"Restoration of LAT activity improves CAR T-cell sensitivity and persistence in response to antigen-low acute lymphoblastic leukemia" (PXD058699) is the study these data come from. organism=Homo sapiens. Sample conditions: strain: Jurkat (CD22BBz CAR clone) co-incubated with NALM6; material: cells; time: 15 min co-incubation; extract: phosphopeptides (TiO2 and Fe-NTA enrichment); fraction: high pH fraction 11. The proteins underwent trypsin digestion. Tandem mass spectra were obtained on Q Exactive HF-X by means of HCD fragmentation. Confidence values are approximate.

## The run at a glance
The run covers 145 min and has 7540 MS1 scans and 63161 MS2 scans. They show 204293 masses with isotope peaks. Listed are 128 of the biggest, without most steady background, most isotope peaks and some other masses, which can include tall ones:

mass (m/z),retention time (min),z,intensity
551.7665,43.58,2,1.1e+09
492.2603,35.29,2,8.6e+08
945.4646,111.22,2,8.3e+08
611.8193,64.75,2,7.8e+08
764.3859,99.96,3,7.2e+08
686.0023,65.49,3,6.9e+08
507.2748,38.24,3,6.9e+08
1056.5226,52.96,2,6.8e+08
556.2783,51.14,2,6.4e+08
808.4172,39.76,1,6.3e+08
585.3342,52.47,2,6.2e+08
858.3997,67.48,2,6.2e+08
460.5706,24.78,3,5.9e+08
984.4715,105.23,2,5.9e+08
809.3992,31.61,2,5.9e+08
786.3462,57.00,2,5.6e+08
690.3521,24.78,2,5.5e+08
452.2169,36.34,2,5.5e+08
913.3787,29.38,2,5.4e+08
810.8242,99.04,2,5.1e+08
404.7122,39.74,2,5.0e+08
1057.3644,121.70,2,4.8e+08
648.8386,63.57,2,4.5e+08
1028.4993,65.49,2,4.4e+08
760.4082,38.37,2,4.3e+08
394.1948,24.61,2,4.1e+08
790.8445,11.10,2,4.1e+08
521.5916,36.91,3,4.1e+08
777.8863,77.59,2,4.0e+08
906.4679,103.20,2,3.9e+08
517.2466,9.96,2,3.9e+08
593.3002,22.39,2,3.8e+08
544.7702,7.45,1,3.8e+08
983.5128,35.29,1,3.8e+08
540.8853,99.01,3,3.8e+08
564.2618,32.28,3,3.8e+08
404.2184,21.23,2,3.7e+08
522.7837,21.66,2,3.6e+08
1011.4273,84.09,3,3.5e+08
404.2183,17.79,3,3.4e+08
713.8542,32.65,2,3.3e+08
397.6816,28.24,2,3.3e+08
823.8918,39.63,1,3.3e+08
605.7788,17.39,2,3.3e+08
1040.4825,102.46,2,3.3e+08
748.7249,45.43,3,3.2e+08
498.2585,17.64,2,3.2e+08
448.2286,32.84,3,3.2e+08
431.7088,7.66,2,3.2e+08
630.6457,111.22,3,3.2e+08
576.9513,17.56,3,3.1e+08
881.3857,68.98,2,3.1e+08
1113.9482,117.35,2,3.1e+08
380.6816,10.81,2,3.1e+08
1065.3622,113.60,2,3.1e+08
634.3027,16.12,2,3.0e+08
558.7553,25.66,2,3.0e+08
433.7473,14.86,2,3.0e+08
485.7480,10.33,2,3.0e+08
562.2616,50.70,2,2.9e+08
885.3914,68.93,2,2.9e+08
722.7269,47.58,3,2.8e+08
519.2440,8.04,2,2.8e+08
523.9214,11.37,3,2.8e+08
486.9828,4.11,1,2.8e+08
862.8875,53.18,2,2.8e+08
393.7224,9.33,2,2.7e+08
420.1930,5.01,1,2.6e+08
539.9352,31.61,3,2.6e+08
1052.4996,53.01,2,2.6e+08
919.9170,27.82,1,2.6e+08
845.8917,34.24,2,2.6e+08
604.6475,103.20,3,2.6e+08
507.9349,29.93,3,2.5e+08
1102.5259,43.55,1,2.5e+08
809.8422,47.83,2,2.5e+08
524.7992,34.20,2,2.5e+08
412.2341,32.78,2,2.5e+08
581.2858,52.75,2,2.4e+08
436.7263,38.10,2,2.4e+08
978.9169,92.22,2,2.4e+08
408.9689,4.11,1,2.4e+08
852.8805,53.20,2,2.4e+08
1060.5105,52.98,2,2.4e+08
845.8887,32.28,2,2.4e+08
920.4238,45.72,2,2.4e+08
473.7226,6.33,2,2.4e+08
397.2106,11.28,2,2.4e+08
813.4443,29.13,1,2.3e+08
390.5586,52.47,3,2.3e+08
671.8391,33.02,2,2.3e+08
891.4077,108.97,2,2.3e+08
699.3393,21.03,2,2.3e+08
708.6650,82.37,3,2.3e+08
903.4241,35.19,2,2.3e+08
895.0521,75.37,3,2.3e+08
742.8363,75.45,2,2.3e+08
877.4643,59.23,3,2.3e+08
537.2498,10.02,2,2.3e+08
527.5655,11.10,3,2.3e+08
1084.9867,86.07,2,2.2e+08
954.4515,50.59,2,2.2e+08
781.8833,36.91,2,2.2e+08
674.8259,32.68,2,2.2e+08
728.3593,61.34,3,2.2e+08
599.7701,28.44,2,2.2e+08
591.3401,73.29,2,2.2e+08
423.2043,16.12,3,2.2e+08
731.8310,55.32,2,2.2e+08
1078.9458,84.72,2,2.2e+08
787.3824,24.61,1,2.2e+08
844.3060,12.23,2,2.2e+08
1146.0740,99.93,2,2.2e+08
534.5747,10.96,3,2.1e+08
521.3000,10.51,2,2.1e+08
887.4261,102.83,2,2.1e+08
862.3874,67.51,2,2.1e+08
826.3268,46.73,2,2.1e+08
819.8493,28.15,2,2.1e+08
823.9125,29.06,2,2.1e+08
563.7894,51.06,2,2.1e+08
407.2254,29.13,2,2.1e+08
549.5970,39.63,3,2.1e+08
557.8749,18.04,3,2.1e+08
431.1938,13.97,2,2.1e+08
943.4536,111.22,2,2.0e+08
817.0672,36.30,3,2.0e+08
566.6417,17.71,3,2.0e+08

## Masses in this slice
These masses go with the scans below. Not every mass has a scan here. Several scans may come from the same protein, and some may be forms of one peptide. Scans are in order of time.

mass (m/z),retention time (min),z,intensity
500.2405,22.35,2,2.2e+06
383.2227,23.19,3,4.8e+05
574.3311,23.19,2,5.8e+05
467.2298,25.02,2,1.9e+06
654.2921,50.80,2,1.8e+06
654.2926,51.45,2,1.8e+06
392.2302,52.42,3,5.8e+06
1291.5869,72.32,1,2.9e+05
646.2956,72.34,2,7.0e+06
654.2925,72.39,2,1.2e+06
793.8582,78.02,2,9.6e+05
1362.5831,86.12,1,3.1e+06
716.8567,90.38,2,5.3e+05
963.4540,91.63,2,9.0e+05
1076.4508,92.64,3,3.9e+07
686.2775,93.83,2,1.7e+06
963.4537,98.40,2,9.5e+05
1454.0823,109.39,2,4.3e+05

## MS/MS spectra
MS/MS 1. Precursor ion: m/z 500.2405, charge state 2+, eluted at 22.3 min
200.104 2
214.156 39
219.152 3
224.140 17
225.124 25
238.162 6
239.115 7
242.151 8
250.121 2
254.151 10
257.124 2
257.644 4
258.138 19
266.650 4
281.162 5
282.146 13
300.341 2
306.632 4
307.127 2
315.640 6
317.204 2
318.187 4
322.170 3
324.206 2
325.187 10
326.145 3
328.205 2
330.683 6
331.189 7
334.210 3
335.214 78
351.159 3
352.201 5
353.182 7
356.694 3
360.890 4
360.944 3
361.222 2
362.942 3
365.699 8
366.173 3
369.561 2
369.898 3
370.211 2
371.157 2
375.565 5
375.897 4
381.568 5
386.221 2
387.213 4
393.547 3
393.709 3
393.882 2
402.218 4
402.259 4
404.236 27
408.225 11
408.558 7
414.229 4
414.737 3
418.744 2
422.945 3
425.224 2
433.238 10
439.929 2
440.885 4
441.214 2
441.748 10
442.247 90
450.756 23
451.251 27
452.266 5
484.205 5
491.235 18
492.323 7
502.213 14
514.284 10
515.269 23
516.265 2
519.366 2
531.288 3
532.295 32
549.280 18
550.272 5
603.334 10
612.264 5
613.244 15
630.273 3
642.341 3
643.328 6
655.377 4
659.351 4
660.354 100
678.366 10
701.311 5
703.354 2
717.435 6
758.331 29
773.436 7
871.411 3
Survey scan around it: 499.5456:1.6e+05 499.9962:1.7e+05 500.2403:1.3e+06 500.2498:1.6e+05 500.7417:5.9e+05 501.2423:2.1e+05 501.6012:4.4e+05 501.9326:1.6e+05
Possible sequences:
#1 QLGAQS[Phospho]PGR[Label:13C(6)]	very strong, 99%
Source protein: Microtubule-associated protein 1B (MAP1B, P46821) (or a close relative)
Peaks accounted for:
- 660.354: y7-H3PO4+
- 335.214: y3+
- 214.156: a2+
- 532.295: y5-H3PO4+
- 758.331: y7+
- 404.236: y4-H3PO4+
- 451.251: p-H3PO4++
- 225.124: b2-NH3+
- 491.235: p-H2O++
- 224.140: b2-H2O+
- 613.244: y5-NH3+
- 502.213: y4+
- 282.146: b3-NH3+
- 603.334: y6-H3PO4+
- 242.151: b2+
- 353.182: b4-NH3+
- 773.436: y8-H3PO4+
- 238.162: y2+
- 315.640: y5++
- 330.683: y7-H3PO4++
- 352.201: b4-H2O+
- 701.311: y6+
- 612.264: y5-H2O+
- 484.205: y4-H2O+
- 281.162: b3-H2O+
- 306.632: y5-H2O++
- 266.650: y5-H3PO4++
- 318.187: y3-NH3+
- 871.411: y8+
- 630.273: y5+
- 351.159: y6++
- 371.157: y7-NH3++
- 370.211: b4+
- 307.127: y5-NH3++
- 257.124: internal GAQ
- 317.204: y3-H2O+
- 200.104: internal AQ

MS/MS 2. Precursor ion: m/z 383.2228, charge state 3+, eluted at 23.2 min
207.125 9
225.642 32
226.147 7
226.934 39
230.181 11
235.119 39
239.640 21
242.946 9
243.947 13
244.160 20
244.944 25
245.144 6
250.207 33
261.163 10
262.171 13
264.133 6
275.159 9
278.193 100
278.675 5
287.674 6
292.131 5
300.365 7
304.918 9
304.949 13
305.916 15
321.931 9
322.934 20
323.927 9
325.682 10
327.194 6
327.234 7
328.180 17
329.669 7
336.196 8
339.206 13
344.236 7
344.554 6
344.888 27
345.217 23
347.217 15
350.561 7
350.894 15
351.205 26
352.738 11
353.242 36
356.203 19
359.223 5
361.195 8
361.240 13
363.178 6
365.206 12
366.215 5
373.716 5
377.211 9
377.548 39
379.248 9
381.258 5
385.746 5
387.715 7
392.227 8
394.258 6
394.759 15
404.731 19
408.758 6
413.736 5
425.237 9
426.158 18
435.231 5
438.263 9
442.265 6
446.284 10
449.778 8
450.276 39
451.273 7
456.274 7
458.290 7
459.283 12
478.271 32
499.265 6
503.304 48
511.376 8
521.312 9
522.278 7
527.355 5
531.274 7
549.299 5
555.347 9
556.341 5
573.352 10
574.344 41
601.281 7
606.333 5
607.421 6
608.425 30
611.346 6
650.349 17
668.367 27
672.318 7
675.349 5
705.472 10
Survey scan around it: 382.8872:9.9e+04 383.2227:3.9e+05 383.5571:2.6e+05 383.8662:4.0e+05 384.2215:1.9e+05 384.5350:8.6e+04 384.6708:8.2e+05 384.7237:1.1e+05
Possible sequences:
#1 K[Label:2H(4)]ET[Phospho]PPK[Label:2H(4)]EVK[Label:2H(4)]	very strong, 99%
Source protein: Microtubule-associated protein 1B (MAP1B, P46821)
Peaks accounted for:
- 450.276: b8-H3PO4++
- 377.548: p-NH3+++
- 353.242: y6++
- 250.207: y2+
- 608.425: y5+
- 244.160: b2-H2O+
- 426.158: b3-NH3+
- 394.759: y7-H3PO4++
- 361.240: y3-H2O+
- 262.171: b2+
- 459.283: y8-H3PO4++
- 705.472: y6+
- 379.248: y3+
- 555.347: internal PPK[Label:2H(4)]EV
- 511.376: y4+
- 350.561: p-H3PO4+++
- 327.234: internal PPK[Label:2H(4)]
- 456.274: internal PPK[Label:2H(4)]E
- 458.290: internal PK[Label:2H(4)]EV
- 344.236: y6-H2O++
- 245.144: b2-NH3+
- 442.265: b4-H3PO4+
- 499.265: b8++
- 359.223: internal PK[Label:2H(4)]E
- 435.231: y7-NH3++

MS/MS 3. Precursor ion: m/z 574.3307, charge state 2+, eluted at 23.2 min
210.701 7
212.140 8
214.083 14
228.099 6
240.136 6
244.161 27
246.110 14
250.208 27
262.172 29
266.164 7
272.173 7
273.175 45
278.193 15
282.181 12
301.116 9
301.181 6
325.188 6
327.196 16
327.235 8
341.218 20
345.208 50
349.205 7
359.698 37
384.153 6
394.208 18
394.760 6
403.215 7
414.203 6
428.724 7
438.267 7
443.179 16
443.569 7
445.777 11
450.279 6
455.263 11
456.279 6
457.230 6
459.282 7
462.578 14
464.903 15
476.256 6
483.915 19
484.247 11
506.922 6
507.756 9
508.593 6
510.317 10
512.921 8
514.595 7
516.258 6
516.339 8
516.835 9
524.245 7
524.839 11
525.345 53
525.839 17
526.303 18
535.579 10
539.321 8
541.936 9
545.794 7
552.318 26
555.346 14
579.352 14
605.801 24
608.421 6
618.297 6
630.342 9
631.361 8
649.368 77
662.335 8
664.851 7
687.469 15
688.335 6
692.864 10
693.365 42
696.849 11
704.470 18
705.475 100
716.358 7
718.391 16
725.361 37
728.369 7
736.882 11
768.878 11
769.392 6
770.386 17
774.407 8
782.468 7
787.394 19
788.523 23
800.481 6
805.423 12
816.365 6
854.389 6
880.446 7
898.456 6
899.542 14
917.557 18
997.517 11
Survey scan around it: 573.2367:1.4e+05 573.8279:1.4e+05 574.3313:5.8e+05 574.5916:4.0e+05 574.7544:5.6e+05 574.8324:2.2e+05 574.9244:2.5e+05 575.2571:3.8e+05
The same neutral mass as scan 2, in a different charge state and at about the same time. The peaks in common include scan 2's b2+, y2+, y5+ and y6+.
Possible sequences:
#1 K[Label:2H(4)]ET[Phospho]PPK[Label:2H(4)]EVK[Label:2H(4)]	very strong, 99%
Source protein: Microtubule-associated protein 1B (MAP1B, P46821)
Peaks accounted for:
- 705.475: y6+
- 525.345: p-H3PO4++
- 345.208: b3-H3PO4+
- 262.172: b2+
- 244.161: b2-H2O+
- 250.208: y2+
- 788.523: y7-H3PO4+
- 917.557: y8-H3PO4+
- 443.179: b3+
- 687.469: y6-H2O+
- 899.542: b8-H3PO4+
- 555.346: internal PPK[Label:2H(4)]EV
- 997.517: b8+
- 539.321: b5-H3PO4+
- 327.235: internal PPK[Label:2H(4)]
- 459.282: y8-H3PO4++
- 880.446: b7-H2O+
- 394.760: y7-H3PO4++
- 450.279: b8-H3PO4++
- 456.279: internal PPK[Label:2H(4)]E
- 800.481: b7-H3PO4+
- 898.456: b7+
- 608.421: y5+

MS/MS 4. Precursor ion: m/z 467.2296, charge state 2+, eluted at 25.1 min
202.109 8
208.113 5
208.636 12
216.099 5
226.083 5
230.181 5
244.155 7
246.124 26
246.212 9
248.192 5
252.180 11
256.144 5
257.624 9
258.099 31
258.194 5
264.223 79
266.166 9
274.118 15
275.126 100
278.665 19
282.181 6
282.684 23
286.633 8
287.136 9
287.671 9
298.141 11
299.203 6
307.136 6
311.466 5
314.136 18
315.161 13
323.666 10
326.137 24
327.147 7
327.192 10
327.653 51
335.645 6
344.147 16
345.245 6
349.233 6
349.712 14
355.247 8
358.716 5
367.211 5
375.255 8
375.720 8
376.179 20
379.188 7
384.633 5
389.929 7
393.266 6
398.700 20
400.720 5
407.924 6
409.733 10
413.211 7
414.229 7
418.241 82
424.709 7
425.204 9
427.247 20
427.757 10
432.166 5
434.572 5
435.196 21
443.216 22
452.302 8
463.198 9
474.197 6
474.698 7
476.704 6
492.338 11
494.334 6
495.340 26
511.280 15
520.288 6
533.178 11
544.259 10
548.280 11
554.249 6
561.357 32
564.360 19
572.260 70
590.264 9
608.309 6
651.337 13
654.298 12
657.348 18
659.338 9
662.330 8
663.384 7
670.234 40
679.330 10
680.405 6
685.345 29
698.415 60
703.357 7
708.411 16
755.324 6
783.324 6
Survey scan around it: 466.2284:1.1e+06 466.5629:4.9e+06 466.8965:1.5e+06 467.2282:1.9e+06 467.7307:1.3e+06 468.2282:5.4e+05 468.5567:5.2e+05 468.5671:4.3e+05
Possible sequences:
#1 HHS[Phospho]VEIK[Label:2H(4)]	very strong, 99%
Source protein: Scaffold attachment factor B2 (SAFB2, Q14151)
Peaks accounted for:
- 275.126: b2+
- 418.241: p-H3PO4++
- 264.223: y2+
- 572.260: b5-H3PO4+
- 698.415: y6-H3PO4+
- 670.234: b5+
- 561.357: y5-H3PO4+
- 685.345: b6-H3PO4+
- 443.216: b4-H3PO4+
- 398.700: y6++
- 344.147: b3-H3PO4+
- 349.712: y6-H3PO4++
- 533.178: internal HS[Phospho]VE
- 492.338: y4+
- 659.338: y5+
- 246.212: y2-H2O+
- 375.255: y3-H2O+
- 286.633: b5-H3PO4++
- 393.266: y3+
- 755.324: a6+
- 783.324: b6+

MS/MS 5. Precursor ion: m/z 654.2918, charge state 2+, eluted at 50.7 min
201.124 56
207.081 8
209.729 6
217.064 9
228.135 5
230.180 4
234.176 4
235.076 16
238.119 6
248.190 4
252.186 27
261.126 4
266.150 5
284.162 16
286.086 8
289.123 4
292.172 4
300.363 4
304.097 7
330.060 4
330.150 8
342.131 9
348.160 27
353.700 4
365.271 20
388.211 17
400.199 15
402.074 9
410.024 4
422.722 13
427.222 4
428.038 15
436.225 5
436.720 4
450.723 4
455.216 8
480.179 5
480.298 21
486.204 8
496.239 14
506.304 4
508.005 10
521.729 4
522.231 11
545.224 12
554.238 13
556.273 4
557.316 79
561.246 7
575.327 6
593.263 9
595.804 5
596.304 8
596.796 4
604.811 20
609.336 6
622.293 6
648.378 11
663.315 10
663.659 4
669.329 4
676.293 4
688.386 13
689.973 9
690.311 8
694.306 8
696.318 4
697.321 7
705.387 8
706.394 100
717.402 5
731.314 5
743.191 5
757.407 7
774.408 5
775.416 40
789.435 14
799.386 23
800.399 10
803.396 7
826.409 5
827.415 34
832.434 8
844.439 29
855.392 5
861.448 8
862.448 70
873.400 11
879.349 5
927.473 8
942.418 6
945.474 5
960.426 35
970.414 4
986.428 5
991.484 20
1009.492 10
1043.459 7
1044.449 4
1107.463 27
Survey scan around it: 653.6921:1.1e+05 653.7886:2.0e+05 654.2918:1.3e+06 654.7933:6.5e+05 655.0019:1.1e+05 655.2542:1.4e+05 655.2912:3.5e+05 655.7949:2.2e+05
Possible sequences:
#1 SLM[Oxidation]SS[Phospho]PEDLTK[Label:2H(4)]	very strong, 99%
Source protein: Microtubule-associated protein 1B (MAP1B, P46821)
Peaks accounted for:
- 706.394: y6+
- 862.448: y8-H3PO4+
- 201.124: b2+
- 775.416: y7-H3PO4+
- 960.426: y8+
- 348.160: b3+
- 1107.463: y9+
- 252.186: y2+
- 480.298: y4+
- 365.271: y3+
- 388.211: y7-H3PO4++
- 284.162: b3-CH4SO+
- 235.076: internal M[Oxidation]S
- 554.238: y9++
- 688.386: y6-H2O+
- 545.224: y9-H2O++
- 522.231: y9-CH4SO++
- 873.400: y7+
- 1009.492: y9-H3PO4+
- 217.064: internal M[Oxidation]S-H2O
- 402.074: internal M[Oxidation]SS[Phospho]
- 342.131: internal PED
- 455.216: internal PEDL
- 207.081: internal M[Oxidation]S-CO
- 330.150: b3-H2O+
- 1043.459: y9-CH4SO+
- 609.336: y5+
- 622.293: p-CH4SO++
- 942.418: y8-H2O+
- 353.700: y6++
- 261.126: internal LM[Oxidation]
- 234.176: y2-H2O+

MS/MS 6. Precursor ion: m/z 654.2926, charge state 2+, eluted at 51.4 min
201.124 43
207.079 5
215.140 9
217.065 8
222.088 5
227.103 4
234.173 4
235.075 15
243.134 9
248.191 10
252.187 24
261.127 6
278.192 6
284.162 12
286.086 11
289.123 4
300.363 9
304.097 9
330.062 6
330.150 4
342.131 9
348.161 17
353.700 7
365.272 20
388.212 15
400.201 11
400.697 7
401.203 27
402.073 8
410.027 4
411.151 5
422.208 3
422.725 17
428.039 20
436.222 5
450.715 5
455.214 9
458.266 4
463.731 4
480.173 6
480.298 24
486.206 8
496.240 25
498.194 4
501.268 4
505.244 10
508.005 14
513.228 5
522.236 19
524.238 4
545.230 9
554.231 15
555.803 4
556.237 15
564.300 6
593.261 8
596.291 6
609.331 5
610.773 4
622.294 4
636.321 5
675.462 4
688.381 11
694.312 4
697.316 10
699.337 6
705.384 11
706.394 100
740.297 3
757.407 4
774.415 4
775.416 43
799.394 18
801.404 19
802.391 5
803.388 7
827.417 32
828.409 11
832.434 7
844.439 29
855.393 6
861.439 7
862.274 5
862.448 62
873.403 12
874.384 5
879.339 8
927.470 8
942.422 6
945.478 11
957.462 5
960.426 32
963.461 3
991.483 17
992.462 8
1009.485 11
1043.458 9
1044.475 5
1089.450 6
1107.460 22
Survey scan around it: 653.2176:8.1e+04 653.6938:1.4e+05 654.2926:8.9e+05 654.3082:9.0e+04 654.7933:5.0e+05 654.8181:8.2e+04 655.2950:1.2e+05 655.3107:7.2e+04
The same precursor as scan 5. The peaks in common include scan 5's y3+, y4+, y6+, y6++, y7+, y8+, y9+ and y9++.
Possible sequences:
#1 SLM[Oxidation]SS[Phospho]PEDLTK[Label:2H(4)]	very strong, 99%
Source protein: Microtubule-associated protein 1B (MAP1B, P46821)
Peaks accounted for:
- 706.394: y6+
- 862.448: y8-H3PO4+
- 775.416: y7-H3PO4+
- 201.124: b2+
- 960.426: y8+
- 480.298: y4+
- 252.187: y2+
- 1107.460: y9+
- 365.272: y3+
- 522.236: y9-CH4SO++
- 348.161: b3+
- 388.212: y7-H3PO4++
- 554.231: y9++
- 235.075: internal M[Oxidation]S
- 284.162: b3-CH4SO+
- 873.403: y7+
- 688.381: y6-H2O+
- 1009.485: y9-H3PO4+
- 505.244: y9-H3PO4++
- 1043.458: y9-CH4SO+
- 342.131: internal PED
- 455.214: internal PEDL
- 215.140: internal LT
- 545.230: y9-H2O++
- 217.065: internal M[Oxidation]S-H2O
- 402.073: internal M[Oxidation]SS[Phospho]
- 353.700: y6++
- 855.393: y7-H2O+
- 261.127: internal LM[Oxidation]
- 942.422: y8-H2O+
- 1089.450: y9-H2O+
- 207.079: internal M[Oxidation]S-CO
- 330.150: b3-H2O+
- 234.173: y2-H2O+
- 622.294: p-CH4SO++
- 227.103: internal PE
- 610.773: y10++

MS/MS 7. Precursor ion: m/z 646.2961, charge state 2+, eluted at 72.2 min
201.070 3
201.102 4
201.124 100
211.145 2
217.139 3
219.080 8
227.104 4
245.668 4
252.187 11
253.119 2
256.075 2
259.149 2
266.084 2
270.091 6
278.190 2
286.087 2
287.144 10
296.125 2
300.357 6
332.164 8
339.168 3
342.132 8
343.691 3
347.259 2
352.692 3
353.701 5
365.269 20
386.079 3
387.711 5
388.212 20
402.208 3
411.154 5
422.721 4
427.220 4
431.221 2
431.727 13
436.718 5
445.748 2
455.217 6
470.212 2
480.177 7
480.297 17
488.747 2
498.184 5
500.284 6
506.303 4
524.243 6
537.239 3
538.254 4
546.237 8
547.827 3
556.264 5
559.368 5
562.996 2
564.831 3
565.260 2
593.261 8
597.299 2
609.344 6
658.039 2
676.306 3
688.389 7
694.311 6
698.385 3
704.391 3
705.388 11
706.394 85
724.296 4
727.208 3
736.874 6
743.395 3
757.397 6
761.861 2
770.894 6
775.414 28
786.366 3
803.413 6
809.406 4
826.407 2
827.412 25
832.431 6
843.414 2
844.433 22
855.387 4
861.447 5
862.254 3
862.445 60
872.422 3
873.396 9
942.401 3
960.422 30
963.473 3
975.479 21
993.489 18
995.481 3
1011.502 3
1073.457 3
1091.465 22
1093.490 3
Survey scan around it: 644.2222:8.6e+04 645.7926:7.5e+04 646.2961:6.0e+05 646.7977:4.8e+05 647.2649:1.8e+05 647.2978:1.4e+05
Relative to scan 5, this peptide measures about 15.99 Da lighter. Shared peaks include that scan's y2+, y3+, y4+, y5+, y6+, y6++, y7+ and y8+. Shifted by that mass, divided by the ion's charge: that scan's b3+ to 332.164, y9+ to 1091.465, y9++ to 546.237.
Possible sequences:
#1 SLMSS[Phospho]PEDLTK[Label:2H(4)]	very strong, 99%
Source protein: Microtubule-associated protein 1B (MAP1B, P46821)
Peaks accounted for:
- 201.124: b2+
- 706.394: y6+
- 862.445: y8-H3PO4+
- 960.422: y8+
- 775.414: y7-H3PO4+
- 1091.465: y9+
- 388.212: y7-H3PO4++
- 365.269: y3+
- 993.489: y9-H3PO4+
- 480.297: y4+
- 431.727: y8-H3PO4++
- 252.187: y2+
- 873.396: y7+
- 219.080: internal MS
- 332.164: b3+
- 342.132: internal PED
- 546.237: y9++
- 688.389: y6-H2O+
- 609.344: y5+
- 455.217: internal PEDL
- 556.264: internal PEDLT
- 353.701: y6++
- 227.104: internal PE
- 855.387: y7-H2O+
- 201.070: internal MS-H2O
- 386.079: internal MSS[Phospho]
- 1073.457: y9-H2O+
- 347.259: y3-H2O+

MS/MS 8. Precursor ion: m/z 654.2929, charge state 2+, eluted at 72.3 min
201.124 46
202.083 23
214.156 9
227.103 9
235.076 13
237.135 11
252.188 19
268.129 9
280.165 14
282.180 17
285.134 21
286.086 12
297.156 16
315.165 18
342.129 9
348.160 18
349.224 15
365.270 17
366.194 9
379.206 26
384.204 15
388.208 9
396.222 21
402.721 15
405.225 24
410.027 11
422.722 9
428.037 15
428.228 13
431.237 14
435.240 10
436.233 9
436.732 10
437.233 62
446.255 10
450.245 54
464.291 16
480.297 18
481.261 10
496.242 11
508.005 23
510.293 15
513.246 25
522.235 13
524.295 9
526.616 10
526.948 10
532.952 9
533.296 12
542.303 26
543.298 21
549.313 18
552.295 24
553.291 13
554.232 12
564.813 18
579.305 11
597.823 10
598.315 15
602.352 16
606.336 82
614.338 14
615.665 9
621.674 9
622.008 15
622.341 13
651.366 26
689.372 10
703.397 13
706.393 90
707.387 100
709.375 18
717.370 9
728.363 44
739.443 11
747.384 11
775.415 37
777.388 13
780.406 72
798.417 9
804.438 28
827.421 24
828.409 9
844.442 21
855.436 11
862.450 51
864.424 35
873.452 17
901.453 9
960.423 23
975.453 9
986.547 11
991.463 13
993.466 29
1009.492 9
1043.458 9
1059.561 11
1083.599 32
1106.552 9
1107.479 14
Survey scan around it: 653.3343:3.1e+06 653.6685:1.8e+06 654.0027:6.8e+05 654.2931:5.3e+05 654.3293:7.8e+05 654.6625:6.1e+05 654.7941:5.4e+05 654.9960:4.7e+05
The same precursor as scan 6, but 21 min later. Recurring here: that scan's b2+, b3+, y2+, y3+, y4+, y6+, y8+ and y9++.
Possible sequences:
#1 SLM[Oxidation]SS[Phospho]PEDLTK[Label:2H(4)]	very strong, 98%
Source protein: Microtubule-associated protein 1B (MAP1B, P46821)
Peaks accounted for:
- 706.393: y6+
- 862.450: y8-H3PO4+
- 201.124: b2+
- 775.415: y7-H3PO4+
- 960.423: y8+
- 252.188: y2+
- 348.160: b3+
- 480.297: y4+
- 365.270: y3+
- 522.235: y9-CH4SO++
- 554.232: y9++
- 689.372: y6-NH3+
- 1009.492: y9-H3PO4+
- 1043.458: y9-CH4SO+
- 388.208: y7-H3PO4++

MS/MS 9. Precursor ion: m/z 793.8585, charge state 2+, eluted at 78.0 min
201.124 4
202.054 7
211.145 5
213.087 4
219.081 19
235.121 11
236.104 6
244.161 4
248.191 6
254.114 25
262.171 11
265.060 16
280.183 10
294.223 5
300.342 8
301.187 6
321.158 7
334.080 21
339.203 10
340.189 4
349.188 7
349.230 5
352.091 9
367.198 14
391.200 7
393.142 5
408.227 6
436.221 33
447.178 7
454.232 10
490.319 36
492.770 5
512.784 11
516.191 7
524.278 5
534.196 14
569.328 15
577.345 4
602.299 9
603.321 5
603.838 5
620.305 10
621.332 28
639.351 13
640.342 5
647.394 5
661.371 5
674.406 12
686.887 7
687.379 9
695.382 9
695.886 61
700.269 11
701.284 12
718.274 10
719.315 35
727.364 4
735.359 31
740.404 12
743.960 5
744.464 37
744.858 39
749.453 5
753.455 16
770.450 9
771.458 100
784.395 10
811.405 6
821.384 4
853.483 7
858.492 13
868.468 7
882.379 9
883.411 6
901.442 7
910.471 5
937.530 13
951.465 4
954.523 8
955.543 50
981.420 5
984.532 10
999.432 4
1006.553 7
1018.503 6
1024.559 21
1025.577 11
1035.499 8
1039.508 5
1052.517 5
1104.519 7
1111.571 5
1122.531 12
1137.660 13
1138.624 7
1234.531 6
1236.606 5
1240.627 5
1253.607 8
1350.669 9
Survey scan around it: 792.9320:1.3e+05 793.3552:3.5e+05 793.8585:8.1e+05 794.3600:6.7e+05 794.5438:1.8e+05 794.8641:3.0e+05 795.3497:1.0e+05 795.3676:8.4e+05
Possible sequences:
#1 S[Phospho]PSLS[Phospho]PSPPSPLEK[Label:2H(4)]	very strong, 99%
Source protein: Microtubule-associated protein 1B (MAP1B, P46821)
Peaks accounted for:
- 771.458: y7+
- 955.543: y9+
- 490.319: y4+
- 254.114: b3-H3PO4+
- 1024.559: y10-H3PO4+
- 334.080: b3-H2O+
- 753.455: y7-H2O+
- 265.060: b2+
- 569.328: y11-H3PO4++
- 534.196: b5-H3PO4+
- 367.198: b4-H3PO4+
- 1137.660: y11-H3PO4+
- 858.492: y8+
- 937.530: y9-H2O+
- 1122.531: y10+
- 674.406: y6+
- 262.171: y2-H2O+
- 512.784: y10-H3PO4++
- 280.183: y2+
- 352.091: b3+
- 661.371: y13-H3PO4++
- 211.145: internal PL
- 340.189: internal PLE
- 201.124: internal SL
- 577.345: y5+
- 999.432: b10-H3PO4+

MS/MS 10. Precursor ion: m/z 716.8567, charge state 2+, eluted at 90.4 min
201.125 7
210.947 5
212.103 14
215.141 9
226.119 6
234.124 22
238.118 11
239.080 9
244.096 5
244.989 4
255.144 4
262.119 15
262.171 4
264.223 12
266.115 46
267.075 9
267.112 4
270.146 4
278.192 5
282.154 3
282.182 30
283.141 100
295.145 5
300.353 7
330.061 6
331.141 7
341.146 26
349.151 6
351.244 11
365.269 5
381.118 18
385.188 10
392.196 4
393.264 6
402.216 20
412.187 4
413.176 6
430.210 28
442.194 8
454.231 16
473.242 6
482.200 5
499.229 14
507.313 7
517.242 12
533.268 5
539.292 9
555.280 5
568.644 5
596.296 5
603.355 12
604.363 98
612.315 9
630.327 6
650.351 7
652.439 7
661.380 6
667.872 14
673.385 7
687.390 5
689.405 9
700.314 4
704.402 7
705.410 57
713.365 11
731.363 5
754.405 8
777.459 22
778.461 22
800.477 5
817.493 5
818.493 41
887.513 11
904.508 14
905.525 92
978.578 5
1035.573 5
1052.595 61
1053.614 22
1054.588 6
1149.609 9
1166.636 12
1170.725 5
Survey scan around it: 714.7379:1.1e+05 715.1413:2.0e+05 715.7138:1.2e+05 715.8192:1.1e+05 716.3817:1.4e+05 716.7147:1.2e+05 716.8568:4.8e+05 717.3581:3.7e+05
Possible sequences:
#1 S[Phospho]VNFSLTPNEIK[Label:2H(4)]	very strong, 99%
Source protein: Microtubule-associated protein 1B (MAP1B, P46821)
Peaks accounted for:
- 283.141: b3-H3PO4+
- 604.363: y5+
- 905.525: y8+
- 1052.595: y9+
- 705.410: y6+
- 818.493: y7+
- 430.210: b4-H3PO4+
- 341.146: internal PNE
- 234.124: internal NF-CO
- 381.118: b3+
- 454.231: internal PNEI
- 262.119: internal NF
- 212.103: internal PN
- 667.872: p-H3PO4++
- 1166.636: y10+
- 264.223: y2+
- 517.242: b5-H3PO4+
- 887.513: y8-H2O+
- 215.141: internal LT
- 1149.609: y10-NH3+
- 267.075: b2+
- 239.080: a2+
- 442.194: internal TPNE
- 507.313: y4+
- 331.141: internal NFS-H2O
- 201.125: internal SL
- 393.264: y3+
- 349.151: internal NFS
- 630.327: b6-H3PO4+
- 1035.573: y9-NH3+
- 800.477: y7-H2O+
- 244.096: internal NE

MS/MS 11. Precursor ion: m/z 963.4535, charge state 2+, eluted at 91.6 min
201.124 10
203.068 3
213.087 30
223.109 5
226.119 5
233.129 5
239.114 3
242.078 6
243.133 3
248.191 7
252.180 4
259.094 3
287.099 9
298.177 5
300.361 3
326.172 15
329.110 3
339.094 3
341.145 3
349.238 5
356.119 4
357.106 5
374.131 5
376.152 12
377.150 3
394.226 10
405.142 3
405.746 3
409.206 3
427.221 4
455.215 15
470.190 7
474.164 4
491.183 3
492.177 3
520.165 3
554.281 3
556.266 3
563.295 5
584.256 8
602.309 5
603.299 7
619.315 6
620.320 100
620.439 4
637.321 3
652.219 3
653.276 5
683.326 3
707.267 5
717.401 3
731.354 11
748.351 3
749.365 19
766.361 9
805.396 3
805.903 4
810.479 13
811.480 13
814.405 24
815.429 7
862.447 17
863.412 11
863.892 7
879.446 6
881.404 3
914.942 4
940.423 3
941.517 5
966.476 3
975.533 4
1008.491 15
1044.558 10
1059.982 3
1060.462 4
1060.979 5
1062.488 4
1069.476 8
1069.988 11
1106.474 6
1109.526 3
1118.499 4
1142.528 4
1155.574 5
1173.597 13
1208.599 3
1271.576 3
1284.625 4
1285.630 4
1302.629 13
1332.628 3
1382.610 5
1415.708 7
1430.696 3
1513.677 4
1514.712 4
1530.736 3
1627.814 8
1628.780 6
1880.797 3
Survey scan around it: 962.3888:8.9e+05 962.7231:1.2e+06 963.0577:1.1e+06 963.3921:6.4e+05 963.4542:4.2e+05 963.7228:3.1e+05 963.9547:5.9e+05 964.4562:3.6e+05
Possible sequences:
#1 VTPDIEES[Phospho]LLEPENEK[Label:2H(4)]	very strong, 99%
Source protein: Scaffold attachment factor B2 (SAFB2, Q14151)
Peaks accounted for:
- 620.320: y5+
- 213.087: internal PD
- 814.405: y14-H3PO4++
- 749.365: y6+
- 862.447: y7+
- 326.172: internal PDI
- 455.215: internal PDIE
- 1173.597: y10-H3PO4+
- 1302.629: y11-H3PO4+
- 731.354: y6-H2O+
- 201.124: b2+
- 394.226: y3+
- 1044.558: y9-H3PO4+
- 766.361: b7-H2O+
- 584.256: internal PDIEE
- 1627.814: y14-H3PO4+
- 603.299: y5-NH3+
- 470.190: internal EPEN
- 602.309: y5-H2O+
- 298.177: b3+
- 1382.610: y11-H2O+
- 975.533: y8+
- 1142.528: y9+
- 427.221: internal TPDI
- 1271.576: y10+
- 259.094: internal EE
- 748.351: y12-H2O++
- 637.321: b6-H2O+
- 243.133: internal IE
- 1208.599: b11-H3PO4+
- 341.145: internal PEN
- 966.476: b9-H3PO4+

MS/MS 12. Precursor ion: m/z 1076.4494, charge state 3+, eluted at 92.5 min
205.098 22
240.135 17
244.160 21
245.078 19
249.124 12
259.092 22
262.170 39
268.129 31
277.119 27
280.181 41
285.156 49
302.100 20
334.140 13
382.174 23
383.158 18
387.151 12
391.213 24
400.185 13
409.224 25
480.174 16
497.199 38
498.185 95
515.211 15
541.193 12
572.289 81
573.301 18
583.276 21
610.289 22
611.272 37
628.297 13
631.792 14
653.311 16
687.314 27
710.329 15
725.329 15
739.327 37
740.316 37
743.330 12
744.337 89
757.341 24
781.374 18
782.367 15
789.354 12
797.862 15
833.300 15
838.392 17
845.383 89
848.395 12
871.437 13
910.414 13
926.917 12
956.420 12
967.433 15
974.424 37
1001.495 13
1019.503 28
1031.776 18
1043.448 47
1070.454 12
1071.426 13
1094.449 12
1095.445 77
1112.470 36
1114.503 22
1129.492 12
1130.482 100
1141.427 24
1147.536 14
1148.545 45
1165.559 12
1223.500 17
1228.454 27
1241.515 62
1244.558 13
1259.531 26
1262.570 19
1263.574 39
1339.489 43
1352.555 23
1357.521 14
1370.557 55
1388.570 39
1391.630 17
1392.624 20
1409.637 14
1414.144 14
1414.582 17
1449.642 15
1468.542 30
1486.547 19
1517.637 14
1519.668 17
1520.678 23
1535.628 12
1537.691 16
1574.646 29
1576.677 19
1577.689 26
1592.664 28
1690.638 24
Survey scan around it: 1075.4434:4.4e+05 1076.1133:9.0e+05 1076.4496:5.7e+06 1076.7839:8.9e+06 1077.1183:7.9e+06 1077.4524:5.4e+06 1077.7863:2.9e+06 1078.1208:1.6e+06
Possible sequences:
#1 QGVDDIEK[Label:2H(4)]FEDEGAGFEESS[Phospho]ETGDYEEK[Label:2H(4)]	strong, 95%
Source protein: Microtubule-associated protein 1B (MAP1B, P46821)
Peaks accounted for:
- 1130.482: y10-H3PO4+
- 498.185: b5-NH3+
- 744.337: y6+
- 845.383: y7+
- 572.289: y4+
- 285.156: b3+
- 1043.448: y9-H3PO4+
- 1148.545: b10-NH3+
- 1339.489: y11-H2O+
- 280.181: y2+
- 262.170: y2-H2O+
- 1263.574: b11-NH3+
- 1388.570: y12-H3PO4+
- 497.199: b5-H2O+
- 739.327: b7-H2O+
- 974.424: y8+
- 740.316: b7-NH3+
- 611.272: b6-NH3+
- 268.129: b3-NH3+
- 1468.542: y12-H2O+
- 1592.664: y14-H3PO4+
- 1019.503: b9-NH3+
- 1228.454: y10+
- 277.119: internal FE
- 687.314: y5+
- 1259.531: y11-H3PO4+
- 1577.689: b15-NH3+
- 409.224: y3+
- 1690.638: y14+
- 757.341: b7+
- 1141.427: y9+
- 391.213: y3-H2O+
- 382.174: b4-H2O+
- 1520.678: b14-NH3+
- 205.098: internal GF
- 610.289: b6-H2O+
- 259.092: internal EE
- 1392.624: b12-NH3+
- 302.100: internal DEG
- 1262.570: b11-H2O+
- 1486.547: y12+
- 245.078: internal ED
- 383.158: b4-NH3+
- 1391.630: b12-H2O+
- 1414.582: y24++
- 1519.668: b14-H2O+
- 1537.691: b14+
- 1449.642: b13-NH3+
- 797.862: b15++
- 515.211: b5+
- 725.329: b13-NH3++
- 1357.521: y11+
- 631.792: b11-H2O++
- 1409.637: b12+
- 400.185: b4+
- 871.437: b8-H2O+
- 334.140: internal GFE
- 628.297: b6+
- 1165.559: b10+
- 956.420: y8-H2O+
- 926.917: b17-H2O++
- 1535.628: y13-H3PO4+
- 249.124: internal FE-CO
- 387.151: internal GVDD
- 1070.454: p-H2O+++
- 789.354: b15-NH3++

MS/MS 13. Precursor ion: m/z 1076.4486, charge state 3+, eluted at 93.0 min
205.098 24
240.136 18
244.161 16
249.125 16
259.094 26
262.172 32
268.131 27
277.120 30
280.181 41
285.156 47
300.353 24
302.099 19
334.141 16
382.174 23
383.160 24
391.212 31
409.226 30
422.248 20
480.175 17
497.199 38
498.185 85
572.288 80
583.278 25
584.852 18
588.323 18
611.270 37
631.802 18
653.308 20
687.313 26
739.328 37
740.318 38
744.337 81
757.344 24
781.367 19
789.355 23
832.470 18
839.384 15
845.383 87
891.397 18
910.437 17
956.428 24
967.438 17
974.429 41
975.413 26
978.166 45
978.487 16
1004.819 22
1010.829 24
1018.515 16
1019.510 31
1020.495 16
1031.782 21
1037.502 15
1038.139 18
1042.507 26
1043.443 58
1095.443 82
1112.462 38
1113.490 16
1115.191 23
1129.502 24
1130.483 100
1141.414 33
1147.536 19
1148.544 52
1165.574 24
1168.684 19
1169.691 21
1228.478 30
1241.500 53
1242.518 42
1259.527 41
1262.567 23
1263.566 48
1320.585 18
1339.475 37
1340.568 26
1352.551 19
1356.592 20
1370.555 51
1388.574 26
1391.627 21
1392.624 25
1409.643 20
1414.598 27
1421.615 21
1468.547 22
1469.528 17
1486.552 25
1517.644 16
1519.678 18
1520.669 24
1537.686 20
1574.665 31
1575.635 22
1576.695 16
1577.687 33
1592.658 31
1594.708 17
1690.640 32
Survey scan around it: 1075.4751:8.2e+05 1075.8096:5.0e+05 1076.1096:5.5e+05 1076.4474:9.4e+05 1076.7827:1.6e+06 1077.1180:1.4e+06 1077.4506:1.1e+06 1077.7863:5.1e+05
Same precursor as scan 12 and at about the same time. Shared peaks include scan 12's y6+, y7+, y8+, y9+, y10+, y12+, y14+ and y24++.
Possible sequences:
#1 QGVDDIEK[Label:2H(4)]FEDEGAGFEESS[Phospho]ETGDYEEK[Label:2H(4)]	strong, 85%
#2 QGVDDIEK[Label:2H(4)]FEDEGAGFEES[Phospho]SETGDYEEK[Label:2H(4)]	very weak, 15%
Same sequence; the site is what is uncertain.
Source protein: Microtubule-associated protein 1B (MAP1B, P46821)
Peaks accounted for under the best match:
- 1130.483: y10-H3PO4+
- 845.383: y7+
- 498.185: b5-NH3+
- 744.337: y6+
- 572.288: y4+
- 1043.443: y9-H3PO4+
- 1148.544: b10-NH3+
- 1263.566: b11-NH3+
- 285.156: b3+
- 1242.518: b22++
- 280.181: y2+
- 974.429: y8+
- 1259.527: y11-H3PO4+
- 497.199: b5-H2O+
- 740.318: b7-NH3+
- 611.270: b6-NH3+
- 1339.475: y11-H2O+
- 739.328: b7-H2O+
- 1141.414: y9+
- 1577.687: b15-NH3+
- 262.172: y2-H2O+
- 1690.640: y14+
- 391.212: y3-H2O+
- 1592.658: y14-H3PO4+
- 1019.510: b9-NH3+
- 409.226: y3+
- 277.120: internal FE
- 1228.478: y10+
- 268.131: b3-NH3+
- 1414.598: y24++
- 687.313: y5+
- 259.094: internal EE
- 1388.574: y12-H3PO4+
- 583.278: b10++
- 1486.552: y12+
- 1392.624: b12-NH3+
- 956.428: y8-H2O+
- 1520.669: b14-NH3+
- 757.344: b7+
- 383.160: b4-NH3+
- 205.098: internal GF
- 1165.574: b10+
- 1262.567: b11-H2O+
- 789.355: b15-NH3++
- 382.174: b4-H2O+
- 1468.547: y12-H2O+
- 1391.627: b12-H2O+
- 1409.643: b12+
- 1537.686: b14+
- 302.099: internal DEG
- 1147.536: b10-H2O+
- 1519.678: b14-H2O+
- 631.802: b11-H2O++
- 1469.528: y12-NH3+
- 1594.708: b15+
- 334.141: internal GFE
- 1018.515: b9-H2O+
- 1576.695: b15-H2O+
- 249.125: internal FE-CO

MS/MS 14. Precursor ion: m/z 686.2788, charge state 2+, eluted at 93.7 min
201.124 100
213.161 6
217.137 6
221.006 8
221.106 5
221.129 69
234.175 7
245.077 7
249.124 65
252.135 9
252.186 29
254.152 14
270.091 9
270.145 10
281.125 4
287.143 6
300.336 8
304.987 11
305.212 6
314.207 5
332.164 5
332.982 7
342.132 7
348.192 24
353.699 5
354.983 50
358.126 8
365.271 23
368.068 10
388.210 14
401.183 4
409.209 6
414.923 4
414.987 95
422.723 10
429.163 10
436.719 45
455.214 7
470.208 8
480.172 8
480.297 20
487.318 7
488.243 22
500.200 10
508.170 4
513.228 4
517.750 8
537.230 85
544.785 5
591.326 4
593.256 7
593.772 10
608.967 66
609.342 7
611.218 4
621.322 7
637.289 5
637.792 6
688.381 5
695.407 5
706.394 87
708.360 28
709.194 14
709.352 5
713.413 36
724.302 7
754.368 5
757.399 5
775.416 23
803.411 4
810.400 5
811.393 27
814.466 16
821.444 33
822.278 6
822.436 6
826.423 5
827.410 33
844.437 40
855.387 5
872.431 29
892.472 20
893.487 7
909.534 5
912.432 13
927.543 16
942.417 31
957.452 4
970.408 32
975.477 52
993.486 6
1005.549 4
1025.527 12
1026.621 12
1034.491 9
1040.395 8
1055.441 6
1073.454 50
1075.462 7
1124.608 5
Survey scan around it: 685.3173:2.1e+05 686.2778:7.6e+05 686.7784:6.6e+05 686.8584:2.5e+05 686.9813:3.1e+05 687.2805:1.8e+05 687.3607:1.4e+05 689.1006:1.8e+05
Compared with scan 7, this peptide measures about 79.97 Da heavier. Shared peaks include scan 7's b2+, b3+, y2+, y3+, y4+, y5+, y6+ and y6++. Moved by the same mass: that scan's y8+ to 1040.395.
Possible sequences:
#1 SLMS[Phospho]S[Phospho]PEDLTK[Label:2H(4)]	very strong, 99%
Source protein: Microtubule-associated protein 1B (MAP1B, P46821)
Peaks accounted for:
- 201.124: b2+
- 706.394: y6+
- 537.230: y9-H3PO4++
- 1073.454: y9-H3PO4+
- 942.417: y8-H3PO4+
- 252.186: y2+
- 365.271: y3+
- 775.416: y7-H3PO4+
- 480.297: y4+
- 388.210: y7-H3PO4++
- 593.772: y10-H3PO4++
- 1040.395: y8+
- 234.175: y2-H2O+
- 342.132: internal PED
- 455.214: internal PEDL
- 609.342: y5+
- 637.792: p-H3PO4++ 13C
- 353.699: y6++
- 637.289: p-H3PO4++
- 332.164: b3+
- 688.381: y6-H2O+
- 855.387: y7-H2O+
- 401.183: b4-H3PO4+
- 591.326: y5-H2O+

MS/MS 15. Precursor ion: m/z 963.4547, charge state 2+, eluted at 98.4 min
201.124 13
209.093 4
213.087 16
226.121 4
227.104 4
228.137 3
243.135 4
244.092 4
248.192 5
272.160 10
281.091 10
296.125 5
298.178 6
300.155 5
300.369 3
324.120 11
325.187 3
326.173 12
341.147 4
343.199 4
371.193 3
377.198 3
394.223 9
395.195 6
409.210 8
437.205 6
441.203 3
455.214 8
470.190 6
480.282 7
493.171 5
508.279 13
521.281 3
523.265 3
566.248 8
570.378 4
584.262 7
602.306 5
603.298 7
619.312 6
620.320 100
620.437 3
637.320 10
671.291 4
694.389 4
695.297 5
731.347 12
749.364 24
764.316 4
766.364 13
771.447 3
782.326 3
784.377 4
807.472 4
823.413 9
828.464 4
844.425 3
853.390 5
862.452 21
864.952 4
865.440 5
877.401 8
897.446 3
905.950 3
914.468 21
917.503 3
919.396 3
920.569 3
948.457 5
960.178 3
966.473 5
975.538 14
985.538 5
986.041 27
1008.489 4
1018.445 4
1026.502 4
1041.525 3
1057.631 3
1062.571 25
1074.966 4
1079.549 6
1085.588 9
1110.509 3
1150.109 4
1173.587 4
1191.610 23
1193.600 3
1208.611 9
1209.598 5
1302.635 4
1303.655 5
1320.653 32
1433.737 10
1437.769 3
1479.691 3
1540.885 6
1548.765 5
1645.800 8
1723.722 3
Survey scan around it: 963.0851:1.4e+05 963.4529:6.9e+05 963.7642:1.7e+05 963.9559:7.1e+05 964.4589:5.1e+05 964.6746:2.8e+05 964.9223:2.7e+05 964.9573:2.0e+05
Same precursor as scan 11, but 7 min later. A modification may sit on another residue here, which would move the fragments between the two sites. The peaks in common include scan 11's y3+, y5+, y6+, y7+ and y8+.
Possible sequences:
#1 VT[Phospho]PDIEESLLEPENEK[Label:2H(4)]	very strong, 99%
Source protein: Scaffold attachment factor B2 (SAFB2, Q14151)
Peaks accounted for:
- 620.320: y5+
- 1320.653: y11+
- 1062.571: y9+
- 749.364: y6+
- 1191.610: y10+
- 914.468: p-H3PO4++
- 862.452: y7+
- 213.087: internal PD
- 975.538: y8+
- 766.364: b7-H3PO4+
- 201.124: internal SL
- 508.279: b5-H3PO4+
- 731.347: y6-H2O+
- 326.173: internal PDI
- 281.091: b2+
- 1433.737: y12+
- 637.320: b6-H3PO4+
- 823.413: y14++
- 1208.611: b11-H3PO4+
- 394.223: y3+
- 455.214: internal PDIE
- 584.262: internal PDIEE
- 603.298: y5-NH3+
- 470.190: internal EPEN
- 395.195: b4-H3PO4+
- 1548.765: y13+
- 602.306: y5-H2O+
- 853.390: b8-H3PO4+
- 493.171: b4+
- 1302.635: y11-H2O+
- 243.135: internal IE
- 341.147: internal PEN
- 227.104: internal EP
- 244.092: internal EN
- 671.291: internal PDIEES
- 209.093: internal EP-H2O
- 377.198: y3-NH3+
- 523.265: y4+

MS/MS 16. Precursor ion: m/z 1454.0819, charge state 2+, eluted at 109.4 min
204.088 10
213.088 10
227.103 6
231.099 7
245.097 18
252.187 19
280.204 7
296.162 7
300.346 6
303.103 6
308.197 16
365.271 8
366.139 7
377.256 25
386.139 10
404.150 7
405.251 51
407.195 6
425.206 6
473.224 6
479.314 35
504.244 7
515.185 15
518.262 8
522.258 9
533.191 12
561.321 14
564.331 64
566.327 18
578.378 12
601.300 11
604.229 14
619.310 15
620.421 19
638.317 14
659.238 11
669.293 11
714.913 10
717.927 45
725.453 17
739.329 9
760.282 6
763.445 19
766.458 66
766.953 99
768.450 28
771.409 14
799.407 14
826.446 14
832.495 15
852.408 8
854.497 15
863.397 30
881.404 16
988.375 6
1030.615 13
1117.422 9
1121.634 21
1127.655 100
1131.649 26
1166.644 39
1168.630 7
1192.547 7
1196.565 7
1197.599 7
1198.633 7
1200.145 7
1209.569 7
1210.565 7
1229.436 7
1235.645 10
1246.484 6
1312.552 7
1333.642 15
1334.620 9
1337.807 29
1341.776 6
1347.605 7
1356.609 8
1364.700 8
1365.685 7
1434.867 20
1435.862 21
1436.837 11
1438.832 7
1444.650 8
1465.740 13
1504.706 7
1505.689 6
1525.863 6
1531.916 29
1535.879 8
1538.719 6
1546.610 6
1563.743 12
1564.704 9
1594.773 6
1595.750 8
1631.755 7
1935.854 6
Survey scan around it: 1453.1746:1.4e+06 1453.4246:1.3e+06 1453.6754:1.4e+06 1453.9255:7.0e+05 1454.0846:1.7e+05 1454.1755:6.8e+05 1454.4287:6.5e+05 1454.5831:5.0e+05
Possible sequences:
#1 DVMS[Phospho]DETNNEETES[Phospho]PSQEFVNITK[Label:2H(4)]	strong, 85%
#2 DVMSDET[Phospho]NNEETES[Phospho]PSQEFVNITK[Label:2H(4)]	very weak, 15%
Same sequence; the site is what is uncertain.
Source protein: Microtubule-associated protein 1B (MAP1B, P46821)
Peaks accounted for under the best match:
- 1166.644: y10+
- 479.314: y4+
- 252.187: y2+
- 725.453: y6+
- 1333.642: y11+
- 854.497: y7+
- 1465.740: y13-H3PO4+
- 578.378: y5+
- 1563.743: y13+
- 659.238: b6-H3PO4+
- 1117.422: b10-H3PO4+
- 1364.700: y12-H3PO4+
- 365.271: y3+
- 988.375: b9-H3PO4+
- 760.282: b7-H3PO4+
- 1935.854: y16+

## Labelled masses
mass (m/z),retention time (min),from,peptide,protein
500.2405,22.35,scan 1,QLGAQS[Phospho]PGR[Label:13C(6)],MAP1B (or a close relative)
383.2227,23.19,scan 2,K[Label:2H(4)]ET[Phospho]PPK[Label:2H(4)]EVK[Label:2H(4)],MAP1B
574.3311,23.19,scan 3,K[Label:2H(4)]ET[Phospho]PPK[Label:2H(4)]EVK[Label:2H(4)],MAP1B
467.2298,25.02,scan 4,HHS[Phospho]VEIK[Label:2H(4)],SAFB2
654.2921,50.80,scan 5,SLM[Oxidation]SS[Phospho]PEDLTK[Label:2H(4)],MAP1B
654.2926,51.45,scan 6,SLM[Oxidation]SS[Phospho]PEDLTK[Label:2H(4)],MAP1B
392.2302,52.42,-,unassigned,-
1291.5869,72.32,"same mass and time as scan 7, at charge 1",SLMSS[Phospho]PEDLTK[Label:2H(4)],MAP1B
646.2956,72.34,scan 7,SLMSS[Phospho]PEDLTK[Label:2H(4)],MAP1B
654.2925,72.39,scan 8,SLM[Oxidation]SS[Phospho]PEDLTK[Label:2H(4)],MAP1B
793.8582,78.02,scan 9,S[Phospho]PSLS[Phospho]PSPPSPLEK[Label:2H(4)],MAP1B
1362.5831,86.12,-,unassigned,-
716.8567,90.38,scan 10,S[Phospho]VNFSLTPNEIK[Label:2H(4)],MAP1B
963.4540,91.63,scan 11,VTPDIEES[Phospho]LLEPENEK[Label:2H(4)],SAFB2
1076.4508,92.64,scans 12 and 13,QGVDDIEK[Label:2H(4)]FEDEGAGFEESS[Phospho]ETGDYEEK[Label:2H(4)],MAP1B
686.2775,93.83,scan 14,SLMS[Phospho]S[Phospho]PEDLTK[Label:2H(4)],MAP1B
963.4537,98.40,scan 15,VT[Phospho]PDIEESLLEPENEK[Label:2H(4)],SAFB2
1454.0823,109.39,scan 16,DVMS[Phospho]DETNNEETES[Phospho]PSQEFVNITK[Label:2H(4)] (site uncertain),MAP1B

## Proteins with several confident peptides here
- Scans 1, 2, 3, 5, 6, 7, 8, 9, 10, 12, 13, 14 and 16: 7 peptides of Microtubule-associated protein 1B (MAP1B, P46821). These scans cover residues 702-710, 828-838, 918-945, 1071-1079, 1141-1164, 1256-1269 and 1276-1287 of its 2468 residues. 1 of the peptides could also come from a close relative.
- Scans 4, 11 and 15: 2 peptides of Scaffold attachment factor B2 (SAFB2, Q14151). These scans cover residues 200-215 and 511-517 of its 953 residues.